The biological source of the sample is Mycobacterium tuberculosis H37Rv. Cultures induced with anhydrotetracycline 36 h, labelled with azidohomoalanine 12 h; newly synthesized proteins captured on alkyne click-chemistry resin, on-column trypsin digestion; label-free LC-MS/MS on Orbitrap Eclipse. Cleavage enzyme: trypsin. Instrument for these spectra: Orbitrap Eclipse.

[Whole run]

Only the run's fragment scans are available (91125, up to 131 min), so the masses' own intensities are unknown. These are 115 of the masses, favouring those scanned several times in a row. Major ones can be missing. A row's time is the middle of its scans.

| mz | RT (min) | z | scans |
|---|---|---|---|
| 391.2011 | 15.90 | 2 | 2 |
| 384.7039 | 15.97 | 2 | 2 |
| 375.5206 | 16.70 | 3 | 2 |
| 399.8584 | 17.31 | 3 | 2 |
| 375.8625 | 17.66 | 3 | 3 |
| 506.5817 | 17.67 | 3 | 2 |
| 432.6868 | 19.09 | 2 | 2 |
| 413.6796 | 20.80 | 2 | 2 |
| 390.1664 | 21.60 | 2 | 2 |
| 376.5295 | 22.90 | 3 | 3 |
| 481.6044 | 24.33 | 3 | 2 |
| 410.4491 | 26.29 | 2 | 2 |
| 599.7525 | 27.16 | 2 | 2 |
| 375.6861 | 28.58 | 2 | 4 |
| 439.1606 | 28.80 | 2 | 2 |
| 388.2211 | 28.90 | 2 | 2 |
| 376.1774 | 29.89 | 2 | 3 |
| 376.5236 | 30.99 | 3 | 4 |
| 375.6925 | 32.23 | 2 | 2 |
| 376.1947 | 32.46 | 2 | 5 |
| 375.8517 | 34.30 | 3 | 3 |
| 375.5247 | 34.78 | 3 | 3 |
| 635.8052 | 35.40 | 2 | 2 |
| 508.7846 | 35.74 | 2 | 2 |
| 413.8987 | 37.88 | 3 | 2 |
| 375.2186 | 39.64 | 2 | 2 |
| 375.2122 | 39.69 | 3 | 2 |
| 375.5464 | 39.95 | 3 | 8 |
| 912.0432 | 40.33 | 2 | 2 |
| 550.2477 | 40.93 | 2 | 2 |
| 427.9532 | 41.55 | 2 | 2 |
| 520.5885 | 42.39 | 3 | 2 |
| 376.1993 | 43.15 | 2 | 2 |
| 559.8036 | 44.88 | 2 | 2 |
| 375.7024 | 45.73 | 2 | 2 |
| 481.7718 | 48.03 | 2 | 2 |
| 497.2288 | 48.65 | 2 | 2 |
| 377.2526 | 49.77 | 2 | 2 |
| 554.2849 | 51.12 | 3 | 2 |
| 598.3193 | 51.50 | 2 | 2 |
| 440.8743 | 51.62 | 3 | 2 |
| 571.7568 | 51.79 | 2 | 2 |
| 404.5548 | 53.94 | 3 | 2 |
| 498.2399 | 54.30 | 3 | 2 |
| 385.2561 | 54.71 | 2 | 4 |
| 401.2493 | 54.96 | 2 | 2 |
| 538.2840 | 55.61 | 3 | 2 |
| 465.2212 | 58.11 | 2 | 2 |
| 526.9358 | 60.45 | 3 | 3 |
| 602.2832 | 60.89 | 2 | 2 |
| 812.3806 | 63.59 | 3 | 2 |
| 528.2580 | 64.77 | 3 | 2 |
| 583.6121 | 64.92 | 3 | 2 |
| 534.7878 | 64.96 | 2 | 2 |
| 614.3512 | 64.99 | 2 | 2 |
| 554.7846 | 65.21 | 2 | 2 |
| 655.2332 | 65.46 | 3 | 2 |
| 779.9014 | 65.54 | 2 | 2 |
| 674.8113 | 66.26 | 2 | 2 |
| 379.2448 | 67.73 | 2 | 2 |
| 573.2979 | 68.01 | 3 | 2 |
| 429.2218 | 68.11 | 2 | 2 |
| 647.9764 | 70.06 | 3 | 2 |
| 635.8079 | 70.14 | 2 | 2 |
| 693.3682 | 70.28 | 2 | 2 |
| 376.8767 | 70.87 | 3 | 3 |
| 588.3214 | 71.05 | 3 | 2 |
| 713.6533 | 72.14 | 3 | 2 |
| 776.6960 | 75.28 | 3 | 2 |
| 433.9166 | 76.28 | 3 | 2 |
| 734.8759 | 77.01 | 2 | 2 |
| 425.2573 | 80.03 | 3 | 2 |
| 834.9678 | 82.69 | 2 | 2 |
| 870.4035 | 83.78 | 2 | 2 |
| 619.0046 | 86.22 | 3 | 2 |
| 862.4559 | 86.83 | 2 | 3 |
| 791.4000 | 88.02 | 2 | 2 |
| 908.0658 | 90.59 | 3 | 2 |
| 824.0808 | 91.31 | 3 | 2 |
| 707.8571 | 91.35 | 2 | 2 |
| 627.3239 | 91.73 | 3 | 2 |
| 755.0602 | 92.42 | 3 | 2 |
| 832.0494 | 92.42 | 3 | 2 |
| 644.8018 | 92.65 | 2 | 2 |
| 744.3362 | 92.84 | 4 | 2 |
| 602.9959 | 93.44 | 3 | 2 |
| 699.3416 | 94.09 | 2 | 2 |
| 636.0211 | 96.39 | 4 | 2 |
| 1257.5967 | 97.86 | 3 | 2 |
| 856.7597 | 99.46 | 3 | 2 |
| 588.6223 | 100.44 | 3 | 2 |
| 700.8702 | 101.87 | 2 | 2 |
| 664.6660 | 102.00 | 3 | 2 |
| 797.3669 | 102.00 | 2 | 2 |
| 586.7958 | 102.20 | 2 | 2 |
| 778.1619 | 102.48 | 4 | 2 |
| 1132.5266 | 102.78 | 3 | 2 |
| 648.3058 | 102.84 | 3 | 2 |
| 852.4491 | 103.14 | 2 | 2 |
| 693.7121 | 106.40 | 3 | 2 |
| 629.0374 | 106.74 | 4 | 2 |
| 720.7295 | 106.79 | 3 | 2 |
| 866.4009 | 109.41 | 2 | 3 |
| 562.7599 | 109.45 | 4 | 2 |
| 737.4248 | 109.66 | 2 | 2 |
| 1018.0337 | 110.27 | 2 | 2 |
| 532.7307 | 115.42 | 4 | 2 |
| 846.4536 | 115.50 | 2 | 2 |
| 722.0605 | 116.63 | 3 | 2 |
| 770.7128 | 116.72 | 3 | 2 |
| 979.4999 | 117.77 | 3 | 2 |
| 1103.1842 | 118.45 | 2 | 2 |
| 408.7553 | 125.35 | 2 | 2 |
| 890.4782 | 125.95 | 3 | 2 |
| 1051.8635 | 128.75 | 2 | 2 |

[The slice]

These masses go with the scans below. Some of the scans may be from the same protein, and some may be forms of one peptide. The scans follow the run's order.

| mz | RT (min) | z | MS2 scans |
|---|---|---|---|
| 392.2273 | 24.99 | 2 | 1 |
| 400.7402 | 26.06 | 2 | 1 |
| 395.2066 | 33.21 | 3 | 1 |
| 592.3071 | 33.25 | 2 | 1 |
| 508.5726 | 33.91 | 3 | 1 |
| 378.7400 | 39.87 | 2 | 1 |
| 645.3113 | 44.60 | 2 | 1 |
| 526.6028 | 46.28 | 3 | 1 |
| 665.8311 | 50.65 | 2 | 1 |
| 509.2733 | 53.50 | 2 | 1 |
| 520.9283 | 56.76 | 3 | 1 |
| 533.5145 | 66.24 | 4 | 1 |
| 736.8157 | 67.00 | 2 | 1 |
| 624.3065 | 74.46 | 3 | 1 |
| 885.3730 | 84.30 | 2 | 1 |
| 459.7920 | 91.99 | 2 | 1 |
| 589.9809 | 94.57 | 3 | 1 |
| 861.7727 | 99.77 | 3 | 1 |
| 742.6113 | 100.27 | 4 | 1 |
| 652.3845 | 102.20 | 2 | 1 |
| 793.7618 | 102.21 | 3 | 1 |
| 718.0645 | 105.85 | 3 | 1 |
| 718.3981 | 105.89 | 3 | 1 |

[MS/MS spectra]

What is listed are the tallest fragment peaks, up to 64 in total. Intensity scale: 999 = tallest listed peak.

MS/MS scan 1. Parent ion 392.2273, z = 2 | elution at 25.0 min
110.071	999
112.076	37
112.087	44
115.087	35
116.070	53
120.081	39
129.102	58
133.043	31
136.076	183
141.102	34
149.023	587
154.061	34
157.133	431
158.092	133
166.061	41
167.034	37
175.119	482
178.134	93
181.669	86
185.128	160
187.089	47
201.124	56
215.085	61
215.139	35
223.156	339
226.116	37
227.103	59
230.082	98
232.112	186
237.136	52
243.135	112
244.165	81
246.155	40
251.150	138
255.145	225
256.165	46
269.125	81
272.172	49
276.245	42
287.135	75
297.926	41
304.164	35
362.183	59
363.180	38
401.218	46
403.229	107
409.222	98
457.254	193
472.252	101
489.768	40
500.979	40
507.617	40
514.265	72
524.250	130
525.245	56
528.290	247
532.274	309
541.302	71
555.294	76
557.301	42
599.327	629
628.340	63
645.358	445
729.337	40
Candidate peptides:
  ALAAGQPR (confidence 99%)
Explained peaks: 112.087 imm. R-NH3; 157.133 a2; 158.092 y1-NH3; 175.119 y1; 185.128 b2; 255.145 y2-NH3; 256.165 b3; 272.172 y2; 457.254 y4; 528.290 y5; 599.327 y6

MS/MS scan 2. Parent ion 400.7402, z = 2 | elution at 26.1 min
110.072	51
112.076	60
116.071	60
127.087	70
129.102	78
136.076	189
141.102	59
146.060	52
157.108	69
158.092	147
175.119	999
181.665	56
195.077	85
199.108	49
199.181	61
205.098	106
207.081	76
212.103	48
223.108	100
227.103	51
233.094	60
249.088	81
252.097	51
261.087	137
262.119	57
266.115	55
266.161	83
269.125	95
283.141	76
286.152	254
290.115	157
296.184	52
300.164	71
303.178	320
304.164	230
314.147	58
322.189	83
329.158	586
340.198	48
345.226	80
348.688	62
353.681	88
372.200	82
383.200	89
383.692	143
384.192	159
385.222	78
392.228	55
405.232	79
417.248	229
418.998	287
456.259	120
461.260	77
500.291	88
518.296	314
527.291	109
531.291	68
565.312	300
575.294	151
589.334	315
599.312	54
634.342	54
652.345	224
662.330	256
Candidate peptides:
  RLADAVR (confidence 90%)
Explained peaks: 157.108 y1-H2O; 158.092 y1-NH3; 175.119 y1; 345.226 y3; 392.228 prec-NH3 2+; 456.259 b4; 527.291 b5; 531.291 y5
Probable second peptide in the scan: NPATIER (2+), giving 212.103 b2; 283.141 b3; 304.164 y2; 384.192 b4; 417.248 y3; 518.296 y4; 589.334 y5

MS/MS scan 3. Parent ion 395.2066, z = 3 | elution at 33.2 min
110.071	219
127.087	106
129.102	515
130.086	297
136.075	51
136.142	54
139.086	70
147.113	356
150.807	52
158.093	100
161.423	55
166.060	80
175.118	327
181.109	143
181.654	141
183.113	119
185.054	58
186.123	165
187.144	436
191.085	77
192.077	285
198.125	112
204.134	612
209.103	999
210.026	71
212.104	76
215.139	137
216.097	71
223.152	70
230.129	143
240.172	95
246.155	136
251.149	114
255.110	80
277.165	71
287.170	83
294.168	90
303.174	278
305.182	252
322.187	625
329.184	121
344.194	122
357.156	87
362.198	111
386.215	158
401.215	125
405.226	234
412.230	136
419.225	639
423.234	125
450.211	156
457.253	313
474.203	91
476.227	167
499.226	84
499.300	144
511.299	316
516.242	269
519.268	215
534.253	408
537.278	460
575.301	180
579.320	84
Candidate peptides:
  AHLTNLDGGTGK (confidence 99%)
Explained peaks: 110.071 imm. H; 129.102 y1-H2O; 130.086 y1-NH3; 147.113 y1; 181.109 a2; 186.123 y2-H2O; 187.144 int LT-CO; 204.134 y2; 209.103 b2; 215.139 int LT; 216.097 int TN; 251.149 int HL; 287.170 y3-H2O; 305.182 y3; 322.187 b3; 329.184 int LTN; 344.194 y4-H2O; 401.215 y5-H2O; 405.226 b4-H2O; 419.225 y5; 423.234 b4; 516.242 y6-H2O; 519.268 b5-H2O; 534.253 y6; 537.278 b5

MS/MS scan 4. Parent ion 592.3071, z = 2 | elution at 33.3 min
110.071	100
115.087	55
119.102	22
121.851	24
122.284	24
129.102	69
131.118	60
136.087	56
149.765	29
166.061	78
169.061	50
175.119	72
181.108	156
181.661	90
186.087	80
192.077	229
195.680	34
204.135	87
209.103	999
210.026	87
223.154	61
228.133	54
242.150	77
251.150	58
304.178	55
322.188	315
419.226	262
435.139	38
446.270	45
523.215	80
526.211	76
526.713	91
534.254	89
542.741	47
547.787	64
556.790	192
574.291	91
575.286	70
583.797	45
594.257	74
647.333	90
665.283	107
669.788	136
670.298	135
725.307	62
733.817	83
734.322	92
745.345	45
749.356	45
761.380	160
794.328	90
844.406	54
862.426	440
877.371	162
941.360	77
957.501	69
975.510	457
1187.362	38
Same neutral mass as scan 3, at another charge and at about the same time. The peaks in common include that scan's b2, b3, y2, y5 and y6.
Candidate peptides:
  AHLTNLDGGTGK (confidence 99%)
Explained peaks: 110.071 imm. H; 129.102 y1-H2O; 181.108 a2; 204.135 y2; 209.103 b2; 223.154 int HL-CO; 228.133 int NL; 251.150 int HL; 304.178 b3-H2O; 322.188 b3; 419.226 y5; 534.254 y6; 547.787 y11-H2O 2+; 556.790 y11 2+; 583.797 prec-NH3 2+; 647.333 y7; 761.380 y8; 862.426 y9; 957.501 y10-H2O; 975.510 y10
Probable second peptide in the scan: IQM(+15.99)EAAGMC(+57.02)R (2+), giving 175.119 y1; 242.150 b2; 523.215 y4; 665.283 y6; 794.328 y7; 941.360 y8

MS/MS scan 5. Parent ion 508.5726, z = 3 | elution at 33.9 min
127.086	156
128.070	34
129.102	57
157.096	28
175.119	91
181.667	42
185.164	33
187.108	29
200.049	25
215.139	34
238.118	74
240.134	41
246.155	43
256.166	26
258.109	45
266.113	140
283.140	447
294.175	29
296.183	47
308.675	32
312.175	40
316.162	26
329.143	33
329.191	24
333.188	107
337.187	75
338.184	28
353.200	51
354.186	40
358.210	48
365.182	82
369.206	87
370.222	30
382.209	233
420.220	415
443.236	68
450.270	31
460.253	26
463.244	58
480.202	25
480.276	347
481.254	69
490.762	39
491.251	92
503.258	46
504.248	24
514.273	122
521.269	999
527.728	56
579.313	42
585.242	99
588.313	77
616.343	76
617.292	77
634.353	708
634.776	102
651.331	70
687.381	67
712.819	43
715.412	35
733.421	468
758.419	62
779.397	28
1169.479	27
Candidate peptides:
  VGVVDC(+57.02)DQHAGGPGR (confidence 90%)
Explained peaks: 129.102 a2; 157.096 b2; 175.119 y1; 256.166 b3; 329.191 y3; 443.236 y5; 514.273 y6; 527.728 y10 2+; 585.242 y11 2+; 634.776 y12 2+; 651.331 y7; 712.819 y14 2+; 779.397 y8; 1169.479 y11
Probable second peptide in the scan: AGEAVQDVAR (2+), giving 246.155 y2; 258.109 b3; 329.143 b4; 460.253 y4; 588.313 y5; 687.381 y6; 758.419 y7

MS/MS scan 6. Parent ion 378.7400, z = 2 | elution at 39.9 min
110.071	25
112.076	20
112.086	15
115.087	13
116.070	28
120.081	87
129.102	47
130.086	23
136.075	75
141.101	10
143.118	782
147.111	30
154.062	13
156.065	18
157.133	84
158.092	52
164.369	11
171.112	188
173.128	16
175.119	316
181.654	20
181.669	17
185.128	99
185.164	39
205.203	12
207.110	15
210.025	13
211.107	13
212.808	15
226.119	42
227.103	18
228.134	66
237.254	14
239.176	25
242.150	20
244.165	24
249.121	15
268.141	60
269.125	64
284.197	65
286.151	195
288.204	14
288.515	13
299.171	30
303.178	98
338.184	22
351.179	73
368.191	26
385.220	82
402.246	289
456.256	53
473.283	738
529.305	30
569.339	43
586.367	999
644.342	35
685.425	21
Candidate peptides:
  AVLAVQR (confidence 99%)
Explained peaks: 112.086 imm. R-NH3; 143.118 a2; 157.133 int LA-CO; 158.092 y1-NH3; 171.112 b2; 175.119 y1; 185.128 int LA; 228.134 int VQ; 284.197 b3; 286.151 y2-NH3; 299.171 int AVQ; 303.178 y2; 385.220 y3-NH3; 402.246 y3; 456.256 y4-NH3; 473.283 y4; 569.339 y5-NH3; 586.367 y5

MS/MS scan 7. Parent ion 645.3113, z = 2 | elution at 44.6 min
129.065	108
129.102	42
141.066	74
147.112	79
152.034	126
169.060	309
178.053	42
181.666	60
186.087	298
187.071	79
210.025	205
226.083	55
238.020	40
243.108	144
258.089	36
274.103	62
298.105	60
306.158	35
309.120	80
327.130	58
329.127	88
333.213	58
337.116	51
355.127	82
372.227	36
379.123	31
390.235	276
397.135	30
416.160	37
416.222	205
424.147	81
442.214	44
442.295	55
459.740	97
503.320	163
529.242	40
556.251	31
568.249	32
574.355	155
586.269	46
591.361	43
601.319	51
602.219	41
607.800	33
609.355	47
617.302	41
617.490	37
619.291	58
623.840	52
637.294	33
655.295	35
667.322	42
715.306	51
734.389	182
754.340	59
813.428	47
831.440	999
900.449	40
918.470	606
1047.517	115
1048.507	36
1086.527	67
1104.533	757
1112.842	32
Candidate peptides:
  GQGESPC(+57.02)ALGSVK (confidence 99%)
Explained peaks: 129.102 y1-H2O; 147.112 y1; 169.060 b2-NH3; 186.087 b2; 187.071 int GE; 226.083 b3-NH3; 243.108 b3; 258.089 int PC(+57.02); 274.103 int GES; 329.127 int PC(+57.02)A; 333.213 y3; 355.127 b4-NH3; 372.227 y4-H2O; 390.235 y4; 416.160 int SPC(+57.02)A; 416.222 y8 2+; 442.214 int PC(+57.02)AL; 459.740 y9 2+; 503.320 y5; 574.355 y6; 586.269 int PC(+57.02)ALGS; 607.800 y12-H2O 2+; 734.389 y7; 813.428 y8-H2O; 831.440 y8; 918.470 y9; 1047.517 y10; 1086.527 y11-H2O; 1104.533 y11

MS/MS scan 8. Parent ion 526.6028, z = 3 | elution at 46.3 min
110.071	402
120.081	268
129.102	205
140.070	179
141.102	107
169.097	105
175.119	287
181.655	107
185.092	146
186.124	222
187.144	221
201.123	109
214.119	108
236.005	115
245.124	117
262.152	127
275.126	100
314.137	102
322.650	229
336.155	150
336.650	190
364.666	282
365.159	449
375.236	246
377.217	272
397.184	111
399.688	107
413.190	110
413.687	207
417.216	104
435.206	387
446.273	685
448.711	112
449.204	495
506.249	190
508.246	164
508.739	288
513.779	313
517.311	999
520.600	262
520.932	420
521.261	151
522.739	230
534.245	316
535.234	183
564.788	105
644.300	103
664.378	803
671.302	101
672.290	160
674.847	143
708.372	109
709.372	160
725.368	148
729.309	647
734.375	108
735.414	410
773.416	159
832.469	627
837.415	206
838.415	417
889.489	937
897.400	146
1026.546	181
Candidate peptides:
  QTGQHHGPAFAALSR (confidence 99%)
Explained peaks: 110.071 imm. H; 120.081 imm. F; 141.102 int PA-CO; 169.097 int PA; 175.119 y1; 201.123 int LS; 245.124 y2-NH3; 262.152 y2; 275.126 int HH; 336.155 b6-H2O 2+; 336.650 b6-NH3 2+; 364.666 b7-H2O 2+; 365.159 b7-NH3 2+; 375.236 y3; 397.184 b4-H2O; 413.190 b8-H2O 2+; 413.687 b8-NH3 2+; 446.273 y4; 448.711 b9-H2O 2+; 449.204 b9-NH3 2+; 513.779 y10 2+; 517.311 y5; 520.600 prec-H2O 3+; 520.932 prec-NH3 3+; 522.739 b10-NH3 2+; 534.245 b5-H2O; 664.378 y6; 671.302 b6-H2O; 672.290 b6-NH3; 674.847 y13 2+; 725.368 y14 2+; 729.309 b7-NH3; 735.414 y7; 832.469 y8; 889.489 y9; 897.400 b9-NH3; 1026.546 y10

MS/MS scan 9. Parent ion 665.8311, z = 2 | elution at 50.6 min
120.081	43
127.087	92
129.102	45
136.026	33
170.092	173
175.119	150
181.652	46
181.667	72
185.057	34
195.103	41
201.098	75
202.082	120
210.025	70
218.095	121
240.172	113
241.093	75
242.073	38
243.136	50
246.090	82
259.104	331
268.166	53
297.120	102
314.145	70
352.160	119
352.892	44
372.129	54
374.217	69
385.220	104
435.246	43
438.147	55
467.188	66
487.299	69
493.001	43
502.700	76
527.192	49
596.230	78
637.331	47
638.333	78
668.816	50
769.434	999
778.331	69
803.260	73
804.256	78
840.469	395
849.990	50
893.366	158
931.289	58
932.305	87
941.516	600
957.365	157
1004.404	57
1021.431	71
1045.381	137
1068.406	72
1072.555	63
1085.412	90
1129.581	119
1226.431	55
Candidate peptides:
  SNGMTAPNALAQR (confidence 99%)
Explained peaks: 175.119 y1; 185.057 b2-NH3; 202.082 b2; 241.093 b3-H2O; 259.104 b3; 374.217 y3; 385.220 y7 2+; 487.299 y4; 769.434 y7; 840.469 y8; 941.516 y9; 1072.555 y10; 1129.581 y11

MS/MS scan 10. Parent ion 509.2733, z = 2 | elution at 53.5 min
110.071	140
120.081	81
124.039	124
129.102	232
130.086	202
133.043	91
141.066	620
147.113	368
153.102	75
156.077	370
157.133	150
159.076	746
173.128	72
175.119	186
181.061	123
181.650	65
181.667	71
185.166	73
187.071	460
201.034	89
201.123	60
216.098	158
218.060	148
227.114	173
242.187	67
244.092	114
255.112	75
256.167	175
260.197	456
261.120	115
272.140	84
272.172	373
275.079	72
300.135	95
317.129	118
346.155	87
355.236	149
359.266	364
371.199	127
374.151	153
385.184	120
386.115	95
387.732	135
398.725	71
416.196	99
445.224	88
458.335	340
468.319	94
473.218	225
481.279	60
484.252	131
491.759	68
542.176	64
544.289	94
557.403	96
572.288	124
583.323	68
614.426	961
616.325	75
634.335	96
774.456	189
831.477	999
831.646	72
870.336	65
Candidate peptides:
  GEGC(+57.02)GVVVLK (confidence 99%)
Explained peaks: 129.102 y1-H2O; 130.086 y1-NH3; 133.043 imm. C(cam); 147.113 y1; 159.076 a2; 187.071 b2; 216.098 a3; 218.060 int GC(+57.02); 242.187 y2-H2O; 244.092 b3; 256.167 int GVV; 260.197 y2; 275.079 int GC(+57.02)G; 317.129 int C(+57.02)GV; 355.236 int GVVV; 359.266 y3; 374.151 int GC(+57.02)GV; 386.115 b4-H2O; 387.732 y7 2+; 416.196 int C(+57.02)GVV; 458.335 y4; 557.403 y5; 614.426 y6; 774.456 y7; 831.477 y8

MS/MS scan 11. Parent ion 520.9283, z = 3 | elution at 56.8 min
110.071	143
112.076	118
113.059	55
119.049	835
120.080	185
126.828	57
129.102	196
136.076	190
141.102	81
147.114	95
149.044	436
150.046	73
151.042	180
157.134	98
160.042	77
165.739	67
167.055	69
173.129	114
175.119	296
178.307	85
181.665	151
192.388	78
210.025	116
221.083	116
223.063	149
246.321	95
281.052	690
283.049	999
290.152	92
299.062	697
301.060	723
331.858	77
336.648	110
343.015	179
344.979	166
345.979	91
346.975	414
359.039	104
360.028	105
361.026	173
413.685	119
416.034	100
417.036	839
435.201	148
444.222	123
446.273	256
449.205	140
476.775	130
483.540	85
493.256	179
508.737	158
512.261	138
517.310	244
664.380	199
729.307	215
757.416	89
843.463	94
Against scan 8, the neutral mass is about 17.02 Da lighter. Shared peaks include that scan's y1, y4, y5 and y6.
Candidate peptides:
  (-17.03)-QTGQHHGPAFAALSR (confidence 99%)
Explained peaks: 110.071 imm. H; 120.080 imm. F; 175.119 y1; 336.648 b6 2+; 413.685 b8 2+; 446.273 y4; 449.205 b9 2+; 517.310 y5; 664.380 y6; 729.307 b7

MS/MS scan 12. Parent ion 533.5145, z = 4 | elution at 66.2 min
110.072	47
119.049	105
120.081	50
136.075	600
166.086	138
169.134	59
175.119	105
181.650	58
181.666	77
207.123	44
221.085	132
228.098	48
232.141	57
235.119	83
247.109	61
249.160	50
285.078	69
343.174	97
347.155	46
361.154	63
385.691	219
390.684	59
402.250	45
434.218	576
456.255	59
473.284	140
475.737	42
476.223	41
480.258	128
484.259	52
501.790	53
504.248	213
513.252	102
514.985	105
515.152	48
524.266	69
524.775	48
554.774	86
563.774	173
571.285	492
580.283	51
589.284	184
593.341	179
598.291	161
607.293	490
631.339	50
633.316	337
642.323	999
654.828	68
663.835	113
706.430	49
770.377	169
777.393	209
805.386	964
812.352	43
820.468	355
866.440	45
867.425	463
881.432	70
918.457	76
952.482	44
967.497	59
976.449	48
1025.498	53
Candidate peptides:
  RADIDAYLSTGTPHC(+57.02)AAVGR (confidence 99%)
Explained peaks: 110.072 imm. H; 136.075 imm. Y; 175.119 y1; 207.123 int PH-CO; 232.141 y2; 235.119 int PH; 343.174 b3; 347.155 int STGT; 385.691 y7 2+; 402.250 y4; 434.218 y8 2+; 456.255 b4; 473.284 y5; 475.737 y9-H2O 2+; 476.223 y9-NH3 2+; 504.248 y10-H2O 2+; 513.252 y10 2+; 554.774 y11-H2O 2+; 563.774 y11 2+; 571.285 b5; 598.291 y12-H2O 2+; 607.293 y12 2+; 633.316 y6; 642.323 b6; 654.828 y13-H2O 2+; 663.835 y13 2+; 770.377 y7; 777.393 a7; 805.386 b7; 867.425 y8; 1025.498 y10

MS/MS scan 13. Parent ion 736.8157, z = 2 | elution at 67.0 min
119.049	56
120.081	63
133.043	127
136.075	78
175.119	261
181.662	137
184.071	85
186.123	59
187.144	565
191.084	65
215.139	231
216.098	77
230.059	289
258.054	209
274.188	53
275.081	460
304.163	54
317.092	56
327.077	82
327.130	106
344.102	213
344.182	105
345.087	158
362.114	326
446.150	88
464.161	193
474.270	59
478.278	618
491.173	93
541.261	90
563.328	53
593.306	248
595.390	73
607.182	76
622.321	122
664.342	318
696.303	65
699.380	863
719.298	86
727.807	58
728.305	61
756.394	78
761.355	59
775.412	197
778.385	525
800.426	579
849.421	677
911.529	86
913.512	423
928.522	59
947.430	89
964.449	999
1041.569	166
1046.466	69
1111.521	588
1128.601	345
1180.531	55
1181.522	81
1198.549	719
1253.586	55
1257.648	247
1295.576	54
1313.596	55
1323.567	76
Candidate peptides:
  C(+57.02)NSFDANADGFVR (confidence 99%)
Explained peaks: 120.081 imm. F; 133.043 a1; 175.119 y1; 258.054 b2-NH3; 274.188 y2; 275.081 b2; 344.102 b3-H2O; 345.087 b3-NH3; 362.114 b3; 478.278 y4; 491.173 b4-H2O; 593.306 y5; 607.182 b5-NH3; 664.342 y6; 727.807 prec-H2O 2+; 728.305 prec-NH3 2+; 761.355 y7-NH3; 778.385 y7; 849.421 y8; 947.430 y9-NH3; 964.449 y9; 1111.521 y10; 1180.531 y11-H2O; 1181.522 y11-NH3; 1198.549 y11; 1295.576 y12-NH3

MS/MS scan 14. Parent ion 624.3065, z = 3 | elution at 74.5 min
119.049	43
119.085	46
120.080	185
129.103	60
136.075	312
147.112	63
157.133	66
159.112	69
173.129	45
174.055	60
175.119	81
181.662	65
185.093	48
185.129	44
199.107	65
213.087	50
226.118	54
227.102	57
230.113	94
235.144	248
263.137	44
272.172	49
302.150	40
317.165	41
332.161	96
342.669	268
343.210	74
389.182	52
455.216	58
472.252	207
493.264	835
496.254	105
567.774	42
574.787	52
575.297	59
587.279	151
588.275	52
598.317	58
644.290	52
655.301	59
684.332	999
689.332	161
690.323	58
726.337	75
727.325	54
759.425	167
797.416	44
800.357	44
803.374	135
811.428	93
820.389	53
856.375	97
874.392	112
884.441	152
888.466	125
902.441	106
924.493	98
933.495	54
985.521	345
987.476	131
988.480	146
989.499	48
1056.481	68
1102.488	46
Candidate peptides:
  LADGSAETEISIPDEAPR (confidence 99%)
Explained peaks: 157.133 a2; 175.119 y1; 185.129 b2; 272.172 y2; 342.669 y6 2+; 343.210 y3; 455.216 int IPDE; 472.252 y4; 587.279 y5; 644.290 b7; 684.332 y6; 727.325 b8-H2O; 797.416 y7; 856.375 b9-H2O; 884.441 y8; 1056.481 b11-H2O

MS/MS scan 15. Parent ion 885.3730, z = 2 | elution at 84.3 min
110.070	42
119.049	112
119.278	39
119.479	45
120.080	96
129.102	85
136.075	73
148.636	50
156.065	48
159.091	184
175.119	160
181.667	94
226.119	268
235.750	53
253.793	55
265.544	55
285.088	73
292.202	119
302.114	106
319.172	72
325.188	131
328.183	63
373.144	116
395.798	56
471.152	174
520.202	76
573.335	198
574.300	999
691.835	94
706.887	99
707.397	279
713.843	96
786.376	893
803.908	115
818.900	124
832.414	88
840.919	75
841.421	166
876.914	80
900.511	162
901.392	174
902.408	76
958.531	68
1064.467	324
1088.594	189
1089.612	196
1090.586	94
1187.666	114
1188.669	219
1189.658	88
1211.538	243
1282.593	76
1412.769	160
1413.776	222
Candidate peptides:
  WDADAFYDPDPSASGR (confidence 99%)
Explained peaks: 120.080 imm. F; 136.075 imm. Y; 159.091 imm. W; 175.119 y1; 302.114 b2; 319.172 y3; 373.144 b3; 574.300 y6; 786.376 y8; 901.392 y9; 1064.467 y10; 1211.538 y11; 1282.593 y12

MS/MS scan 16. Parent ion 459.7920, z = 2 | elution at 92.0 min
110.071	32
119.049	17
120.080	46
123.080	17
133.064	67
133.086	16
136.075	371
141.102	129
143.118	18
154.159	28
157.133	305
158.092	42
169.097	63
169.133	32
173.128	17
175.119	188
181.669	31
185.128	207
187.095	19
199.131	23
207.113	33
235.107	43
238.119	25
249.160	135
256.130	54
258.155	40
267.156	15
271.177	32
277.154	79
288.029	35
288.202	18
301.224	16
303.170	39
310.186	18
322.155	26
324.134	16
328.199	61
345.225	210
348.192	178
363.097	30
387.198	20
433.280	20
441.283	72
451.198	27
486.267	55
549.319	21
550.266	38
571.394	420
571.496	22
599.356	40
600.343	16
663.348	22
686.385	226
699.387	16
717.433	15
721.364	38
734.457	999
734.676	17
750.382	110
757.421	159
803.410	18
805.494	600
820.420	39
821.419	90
Candidate peptides:
  IAYLLGLR (confidence 99%)
Explained peaks: 136.075 imm. Y; 157.133 a2; 158.092 y1-NH3; 175.119 y1; 185.128 b2; 207.113 int AY-CO; 235.107 int AY; 249.160 int YL-CO; 271.177 y2-NH3; 277.154 int YL; 288.202 y2; 328.199 y3-NH3; 345.225 y3; 348.192 b3; 441.283 y4-NH3; 571.394 y5; 717.433 y6-NH3; 734.457 y6; 805.494 y7

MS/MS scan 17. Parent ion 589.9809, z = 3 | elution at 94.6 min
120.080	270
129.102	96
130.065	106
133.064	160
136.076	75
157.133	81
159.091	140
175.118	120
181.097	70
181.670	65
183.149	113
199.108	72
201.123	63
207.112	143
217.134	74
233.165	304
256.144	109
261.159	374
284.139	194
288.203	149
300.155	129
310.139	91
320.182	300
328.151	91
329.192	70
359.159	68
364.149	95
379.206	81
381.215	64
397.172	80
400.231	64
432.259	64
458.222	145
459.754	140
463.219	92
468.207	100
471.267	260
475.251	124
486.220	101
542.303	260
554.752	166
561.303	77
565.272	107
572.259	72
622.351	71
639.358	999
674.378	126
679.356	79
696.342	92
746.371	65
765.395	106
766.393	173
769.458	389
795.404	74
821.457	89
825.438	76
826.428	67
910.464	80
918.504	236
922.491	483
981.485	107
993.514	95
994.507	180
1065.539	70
Candidate peptides:
  LFVPTESAPWPAAAGPR via the M+1 peak (confidence 99%)
Explained peaks: 120.080 imm. F; 159.091 imm. W; 175.118 y1; 181.097 int PT-H2O; 199.108 int PT; 233.165 a2; 256.144 int PW-CO; 261.159 b2; 284.139 int PW; 310.139 int PTE-H2O; 320.182 y7 2+; 328.151 int PTE; 329.192 y3; 400.231 y4; 471.267 y5; 486.220 int PTESA; 542.303 y6; 639.358 y7; 825.438 y8; 922.491 y9

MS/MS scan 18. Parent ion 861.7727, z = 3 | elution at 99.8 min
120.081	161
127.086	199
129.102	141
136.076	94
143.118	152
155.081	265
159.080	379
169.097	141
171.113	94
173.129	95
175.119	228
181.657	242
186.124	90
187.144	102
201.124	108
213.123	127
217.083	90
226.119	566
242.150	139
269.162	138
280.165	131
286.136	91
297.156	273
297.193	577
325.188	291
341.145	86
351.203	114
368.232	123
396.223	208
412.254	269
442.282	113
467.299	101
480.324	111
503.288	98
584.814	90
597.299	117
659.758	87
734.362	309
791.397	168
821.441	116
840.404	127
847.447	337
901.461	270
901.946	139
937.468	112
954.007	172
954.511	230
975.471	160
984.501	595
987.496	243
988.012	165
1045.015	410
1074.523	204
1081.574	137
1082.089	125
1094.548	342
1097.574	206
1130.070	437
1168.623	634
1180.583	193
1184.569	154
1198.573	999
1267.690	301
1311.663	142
Candidate peptides:
  GPAVAVDTAC(+57.02)SSSLVAIHLAC(+57.02)QSLR (confidence 99%)
Explained peaks: 127.086 a2; 155.081 b2; 169.097 int PA; 173.129 int SL-CO; 175.119 y1; 201.124 int SL; 217.083 int DT; 226.119 b3; 242.150 int AVA; 297.193 a4; 325.188 b4; 368.232 a5; 396.223 b5; 503.288 y4; 584.814 y10 2+; 734.362 y6; 821.441 y15 2+; 847.447 y7; 901.461 y16 2+; 984.501 y8; 987.496 y18 2+; 1045.015 y19 2+; 1094.548 y20 2+; 1097.574 y9; 1130.070 y21 2+; 1168.623 y10; 1267.690 y11
Probable second peptide in the scan: LGLQIPNFSYGTGVEK (2+), giving 171.113 b2; 412.254 b4; 840.404 y8; 1198.573 y11; 1311.663 y12

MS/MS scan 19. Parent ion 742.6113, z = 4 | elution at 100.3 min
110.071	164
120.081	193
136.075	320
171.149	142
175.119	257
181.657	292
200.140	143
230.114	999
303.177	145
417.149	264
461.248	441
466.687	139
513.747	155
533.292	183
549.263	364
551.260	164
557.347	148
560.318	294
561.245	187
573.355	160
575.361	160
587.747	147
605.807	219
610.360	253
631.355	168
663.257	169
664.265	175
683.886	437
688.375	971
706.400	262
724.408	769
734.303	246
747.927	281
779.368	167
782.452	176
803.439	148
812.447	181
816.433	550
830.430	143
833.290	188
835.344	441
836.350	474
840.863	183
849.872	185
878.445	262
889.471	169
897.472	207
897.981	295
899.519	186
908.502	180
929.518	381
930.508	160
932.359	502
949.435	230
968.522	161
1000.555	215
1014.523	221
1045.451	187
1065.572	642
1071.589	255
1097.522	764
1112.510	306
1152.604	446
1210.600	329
Candidate peptides:
  EC(+57.02)AHAHPEAQGPATGTTVSPADFYALLR (confidence 90%)
Explained peaks: 110.071 imm. H; 120.081 imm. F; 136.075 imm. Y; 175.119 y1; 466.687 b8 2+; 533.292 y9 2+; 782.452 y6; 849.872 b17-H2O 2+; 897.472 y7; 932.359 b8; 968.522 y8; 1065.572 y9; 1152.604 y10
Probable second peptide in the scan: TADVRPGDDVAIVGLGGVGM(+15.99)AALQGAVSAGAR (4+), giving 303.177 y3; 461.248 y5; 560.318 y6; 631.355 y7; 688.375 y8; 816.433 y9; 929.518 y10; 1000.555 y11; 1071.589 y12; 1097.522 b11; 1210.600 b12

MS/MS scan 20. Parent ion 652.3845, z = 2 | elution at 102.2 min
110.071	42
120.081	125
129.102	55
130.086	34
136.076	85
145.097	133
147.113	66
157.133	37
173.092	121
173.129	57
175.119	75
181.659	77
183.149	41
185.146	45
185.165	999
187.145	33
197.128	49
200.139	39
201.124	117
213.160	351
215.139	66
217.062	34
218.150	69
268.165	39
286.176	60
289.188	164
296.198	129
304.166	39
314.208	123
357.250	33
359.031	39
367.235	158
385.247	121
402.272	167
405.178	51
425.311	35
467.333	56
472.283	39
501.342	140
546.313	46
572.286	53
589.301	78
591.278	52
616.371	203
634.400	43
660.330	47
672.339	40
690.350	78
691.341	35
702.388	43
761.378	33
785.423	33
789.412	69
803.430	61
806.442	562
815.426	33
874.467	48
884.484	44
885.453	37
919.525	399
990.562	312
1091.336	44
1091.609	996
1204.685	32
Candidate peptides:
  VITTRSRLMAR (confidence 90%)
Explained peaks: 175.119 y1; 185.165 a2; 187.145 int IT-CO; 197.128 int IT-H2O; 213.160 b2; 215.139 int IT; 296.198 b3-H2O; 314.208 b3; 546.313 y9 2+; 990.562 y8; 1091.609 y9; 1204.685 y10

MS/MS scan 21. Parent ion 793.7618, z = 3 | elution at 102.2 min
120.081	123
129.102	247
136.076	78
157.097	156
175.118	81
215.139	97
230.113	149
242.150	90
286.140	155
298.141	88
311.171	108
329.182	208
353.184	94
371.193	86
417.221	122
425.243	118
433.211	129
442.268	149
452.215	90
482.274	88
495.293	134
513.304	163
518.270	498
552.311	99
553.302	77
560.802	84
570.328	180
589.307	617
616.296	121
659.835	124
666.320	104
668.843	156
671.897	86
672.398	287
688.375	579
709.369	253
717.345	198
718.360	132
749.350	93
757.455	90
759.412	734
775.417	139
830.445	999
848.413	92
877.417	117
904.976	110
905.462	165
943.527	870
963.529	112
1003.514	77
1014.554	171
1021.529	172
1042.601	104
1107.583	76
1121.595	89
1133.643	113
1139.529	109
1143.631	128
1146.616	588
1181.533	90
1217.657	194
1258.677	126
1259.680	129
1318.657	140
Candidate peptides:
  QTVIAGPPEQVDTVIAAVATQNR via the M+1 peak (confidence 99%)
Explained peaks: 175.118 y1; 230.113 b2; 242.150 int IAG; 311.171 b3-H2O; 329.182 b3; 417.221 y3; 425.243 b4-NH3; 442.268 b4; 452.215 int PPEQ; 495.293 b5-H2O; 513.304 b5; 518.270 y4; 552.311 b6-H2O; 553.302 b6-NH3; 570.328 b6; 589.307 y5; 688.375 y6; 759.412 y7; 830.445 y8; 904.976 y17 2+; 943.527 y9; 1003.514 b10-H2O; 1021.529 b10; 1042.601 y10; 1143.631 y11; 1258.677 y12; 1259.680 y12 iso1; 1318.657 b13-H2O

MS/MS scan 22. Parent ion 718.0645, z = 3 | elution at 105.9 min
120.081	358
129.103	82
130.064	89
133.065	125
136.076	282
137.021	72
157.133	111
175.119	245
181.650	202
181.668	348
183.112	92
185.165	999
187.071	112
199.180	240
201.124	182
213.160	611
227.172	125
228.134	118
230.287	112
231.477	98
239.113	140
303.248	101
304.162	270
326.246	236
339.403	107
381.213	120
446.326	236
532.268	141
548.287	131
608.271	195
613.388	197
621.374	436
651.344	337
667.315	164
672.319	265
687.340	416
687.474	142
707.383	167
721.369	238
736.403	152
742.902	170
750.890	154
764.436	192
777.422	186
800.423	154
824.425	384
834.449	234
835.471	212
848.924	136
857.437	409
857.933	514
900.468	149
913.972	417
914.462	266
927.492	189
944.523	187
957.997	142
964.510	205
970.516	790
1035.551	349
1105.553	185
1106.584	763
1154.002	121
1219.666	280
Candidate peptides:
  IVLINDAGHIAAEVDGIYLR (confidence 99%)
Explained peaks: 136.076 imm. Y; 175.119 y1; 185.165 a2; 187.071 int DA; 213.160 b2; 228.134 int IN; 326.246 b3; 621.374 y5; 707.383 y13 2+; 736.403 y6; 742.902 y14 2+; 800.423 y15 2+; 835.471 y7; 848.924 y16-NH3 2+; 857.437 y16 2+; 857.933 y16 2+ iso1; 913.972 y17 2+; 964.510 y8; 970.516 y18 2+; 1035.551 y9; 1106.584 y10; 1219.666 y11

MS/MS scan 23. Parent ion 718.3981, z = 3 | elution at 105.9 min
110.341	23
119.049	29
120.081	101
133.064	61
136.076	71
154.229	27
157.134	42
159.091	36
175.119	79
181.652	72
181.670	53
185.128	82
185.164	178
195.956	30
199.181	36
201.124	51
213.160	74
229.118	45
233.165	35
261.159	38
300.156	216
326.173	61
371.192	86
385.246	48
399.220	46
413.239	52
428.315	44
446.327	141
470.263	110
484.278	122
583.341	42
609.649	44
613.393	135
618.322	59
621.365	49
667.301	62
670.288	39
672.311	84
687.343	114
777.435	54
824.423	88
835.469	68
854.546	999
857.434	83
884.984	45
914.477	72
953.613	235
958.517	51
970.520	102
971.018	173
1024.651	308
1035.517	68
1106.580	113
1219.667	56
Candidate peptides:
  IVLINDAGHIAAEVDGIYLR via the M+1 peak (confidence 90%)
Explained peaks: 136.076 imm. Y; 175.119 y1; 185.164 a2; 213.160 b2; 609.649 y17 3+; 621.365 y5; 835.469 y7; 857.434 y16 2+; 970.520 y18 2+; 971.018 y18 2+ iso1; 1106.580 y10; 1219.667 y11

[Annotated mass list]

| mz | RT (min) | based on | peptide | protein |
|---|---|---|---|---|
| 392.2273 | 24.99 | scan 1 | ALAAGQPR | ppsD |
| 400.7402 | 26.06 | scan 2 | RLADAVR | ppsD |
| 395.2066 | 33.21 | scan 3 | AHLTNLDGGTGK | ppsD |
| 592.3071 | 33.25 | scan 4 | AHLTNLDGGTGK | ppsD |
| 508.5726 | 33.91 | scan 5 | VGVVDC(+57.02)DQHAGGPGR | ppsD |
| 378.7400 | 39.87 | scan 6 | AVLAVQR | ppsD |
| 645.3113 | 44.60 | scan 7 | GQGESPC(+57.02)ALGSVK | ppsD |
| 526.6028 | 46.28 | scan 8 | QTGQHHGPAFAALSR | ppsD |
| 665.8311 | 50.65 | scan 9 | SNGMTAPNALAQR | ppsD |
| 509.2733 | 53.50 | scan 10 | GEGC(+57.02)GVVVLK | ppsD |
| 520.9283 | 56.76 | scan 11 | (-17.03)-QTGQHHGPAFAALSR | ppsD |
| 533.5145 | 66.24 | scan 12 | RADIDAYLSTGTPHC(+57.02)AAVGR | ppsD |
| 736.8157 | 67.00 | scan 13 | C(+57.02)NSFDANADGFVR | ppsD |
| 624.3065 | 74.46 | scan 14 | LADGSAETEISIPDEAPR | ppsD |
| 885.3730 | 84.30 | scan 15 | WDADAFYDPDPSASGR | ppsD |
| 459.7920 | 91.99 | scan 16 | IAYLLGLR | ppsD |
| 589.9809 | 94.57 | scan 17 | LFVPTESAPWPAAAGPR via the M+1 peak | ppsD |
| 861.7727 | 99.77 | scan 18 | GPAVAVDTAC(+57.02)SSSLVAIHLAC(+57.02)QSLR | ppsD |
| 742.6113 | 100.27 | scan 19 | EC(+57.02)AHAHPEAQGPATGTTVSPADFYALLR | ppsD |
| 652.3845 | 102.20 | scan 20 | VITTRSRLMAR | ppsD |
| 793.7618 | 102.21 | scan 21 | QTVIAGPPEQVDTVIAAVATQNR via the M+1 peak | ppsD |
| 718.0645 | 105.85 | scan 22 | IVLINDAGHIAAEVDGIYLR | ppsD |
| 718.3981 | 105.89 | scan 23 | IVLINDAGHIAAEVDGIYLR via the M+1 peak | ppsD |

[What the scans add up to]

- Scans 1, 2, 3, 4, 5, 6, 7, 8, 9, 10, 11, 12, 13, 14, 15, 16, 17, 18, 19, 20, 21, 22 and 23: 20 peptides of Phenolphthiocerol/phthiocerol polyketide synthase subunit D (ppsD, P9WQE3). These scans cover residues 76-91, 170-222, 258-287, 307-319, 366-378, 396-402, 425-441, 543-565, 675-685, 722-744, 1036-1078, 1082-1099, 1156-1167 and 1171-1190 of its 1827 residues.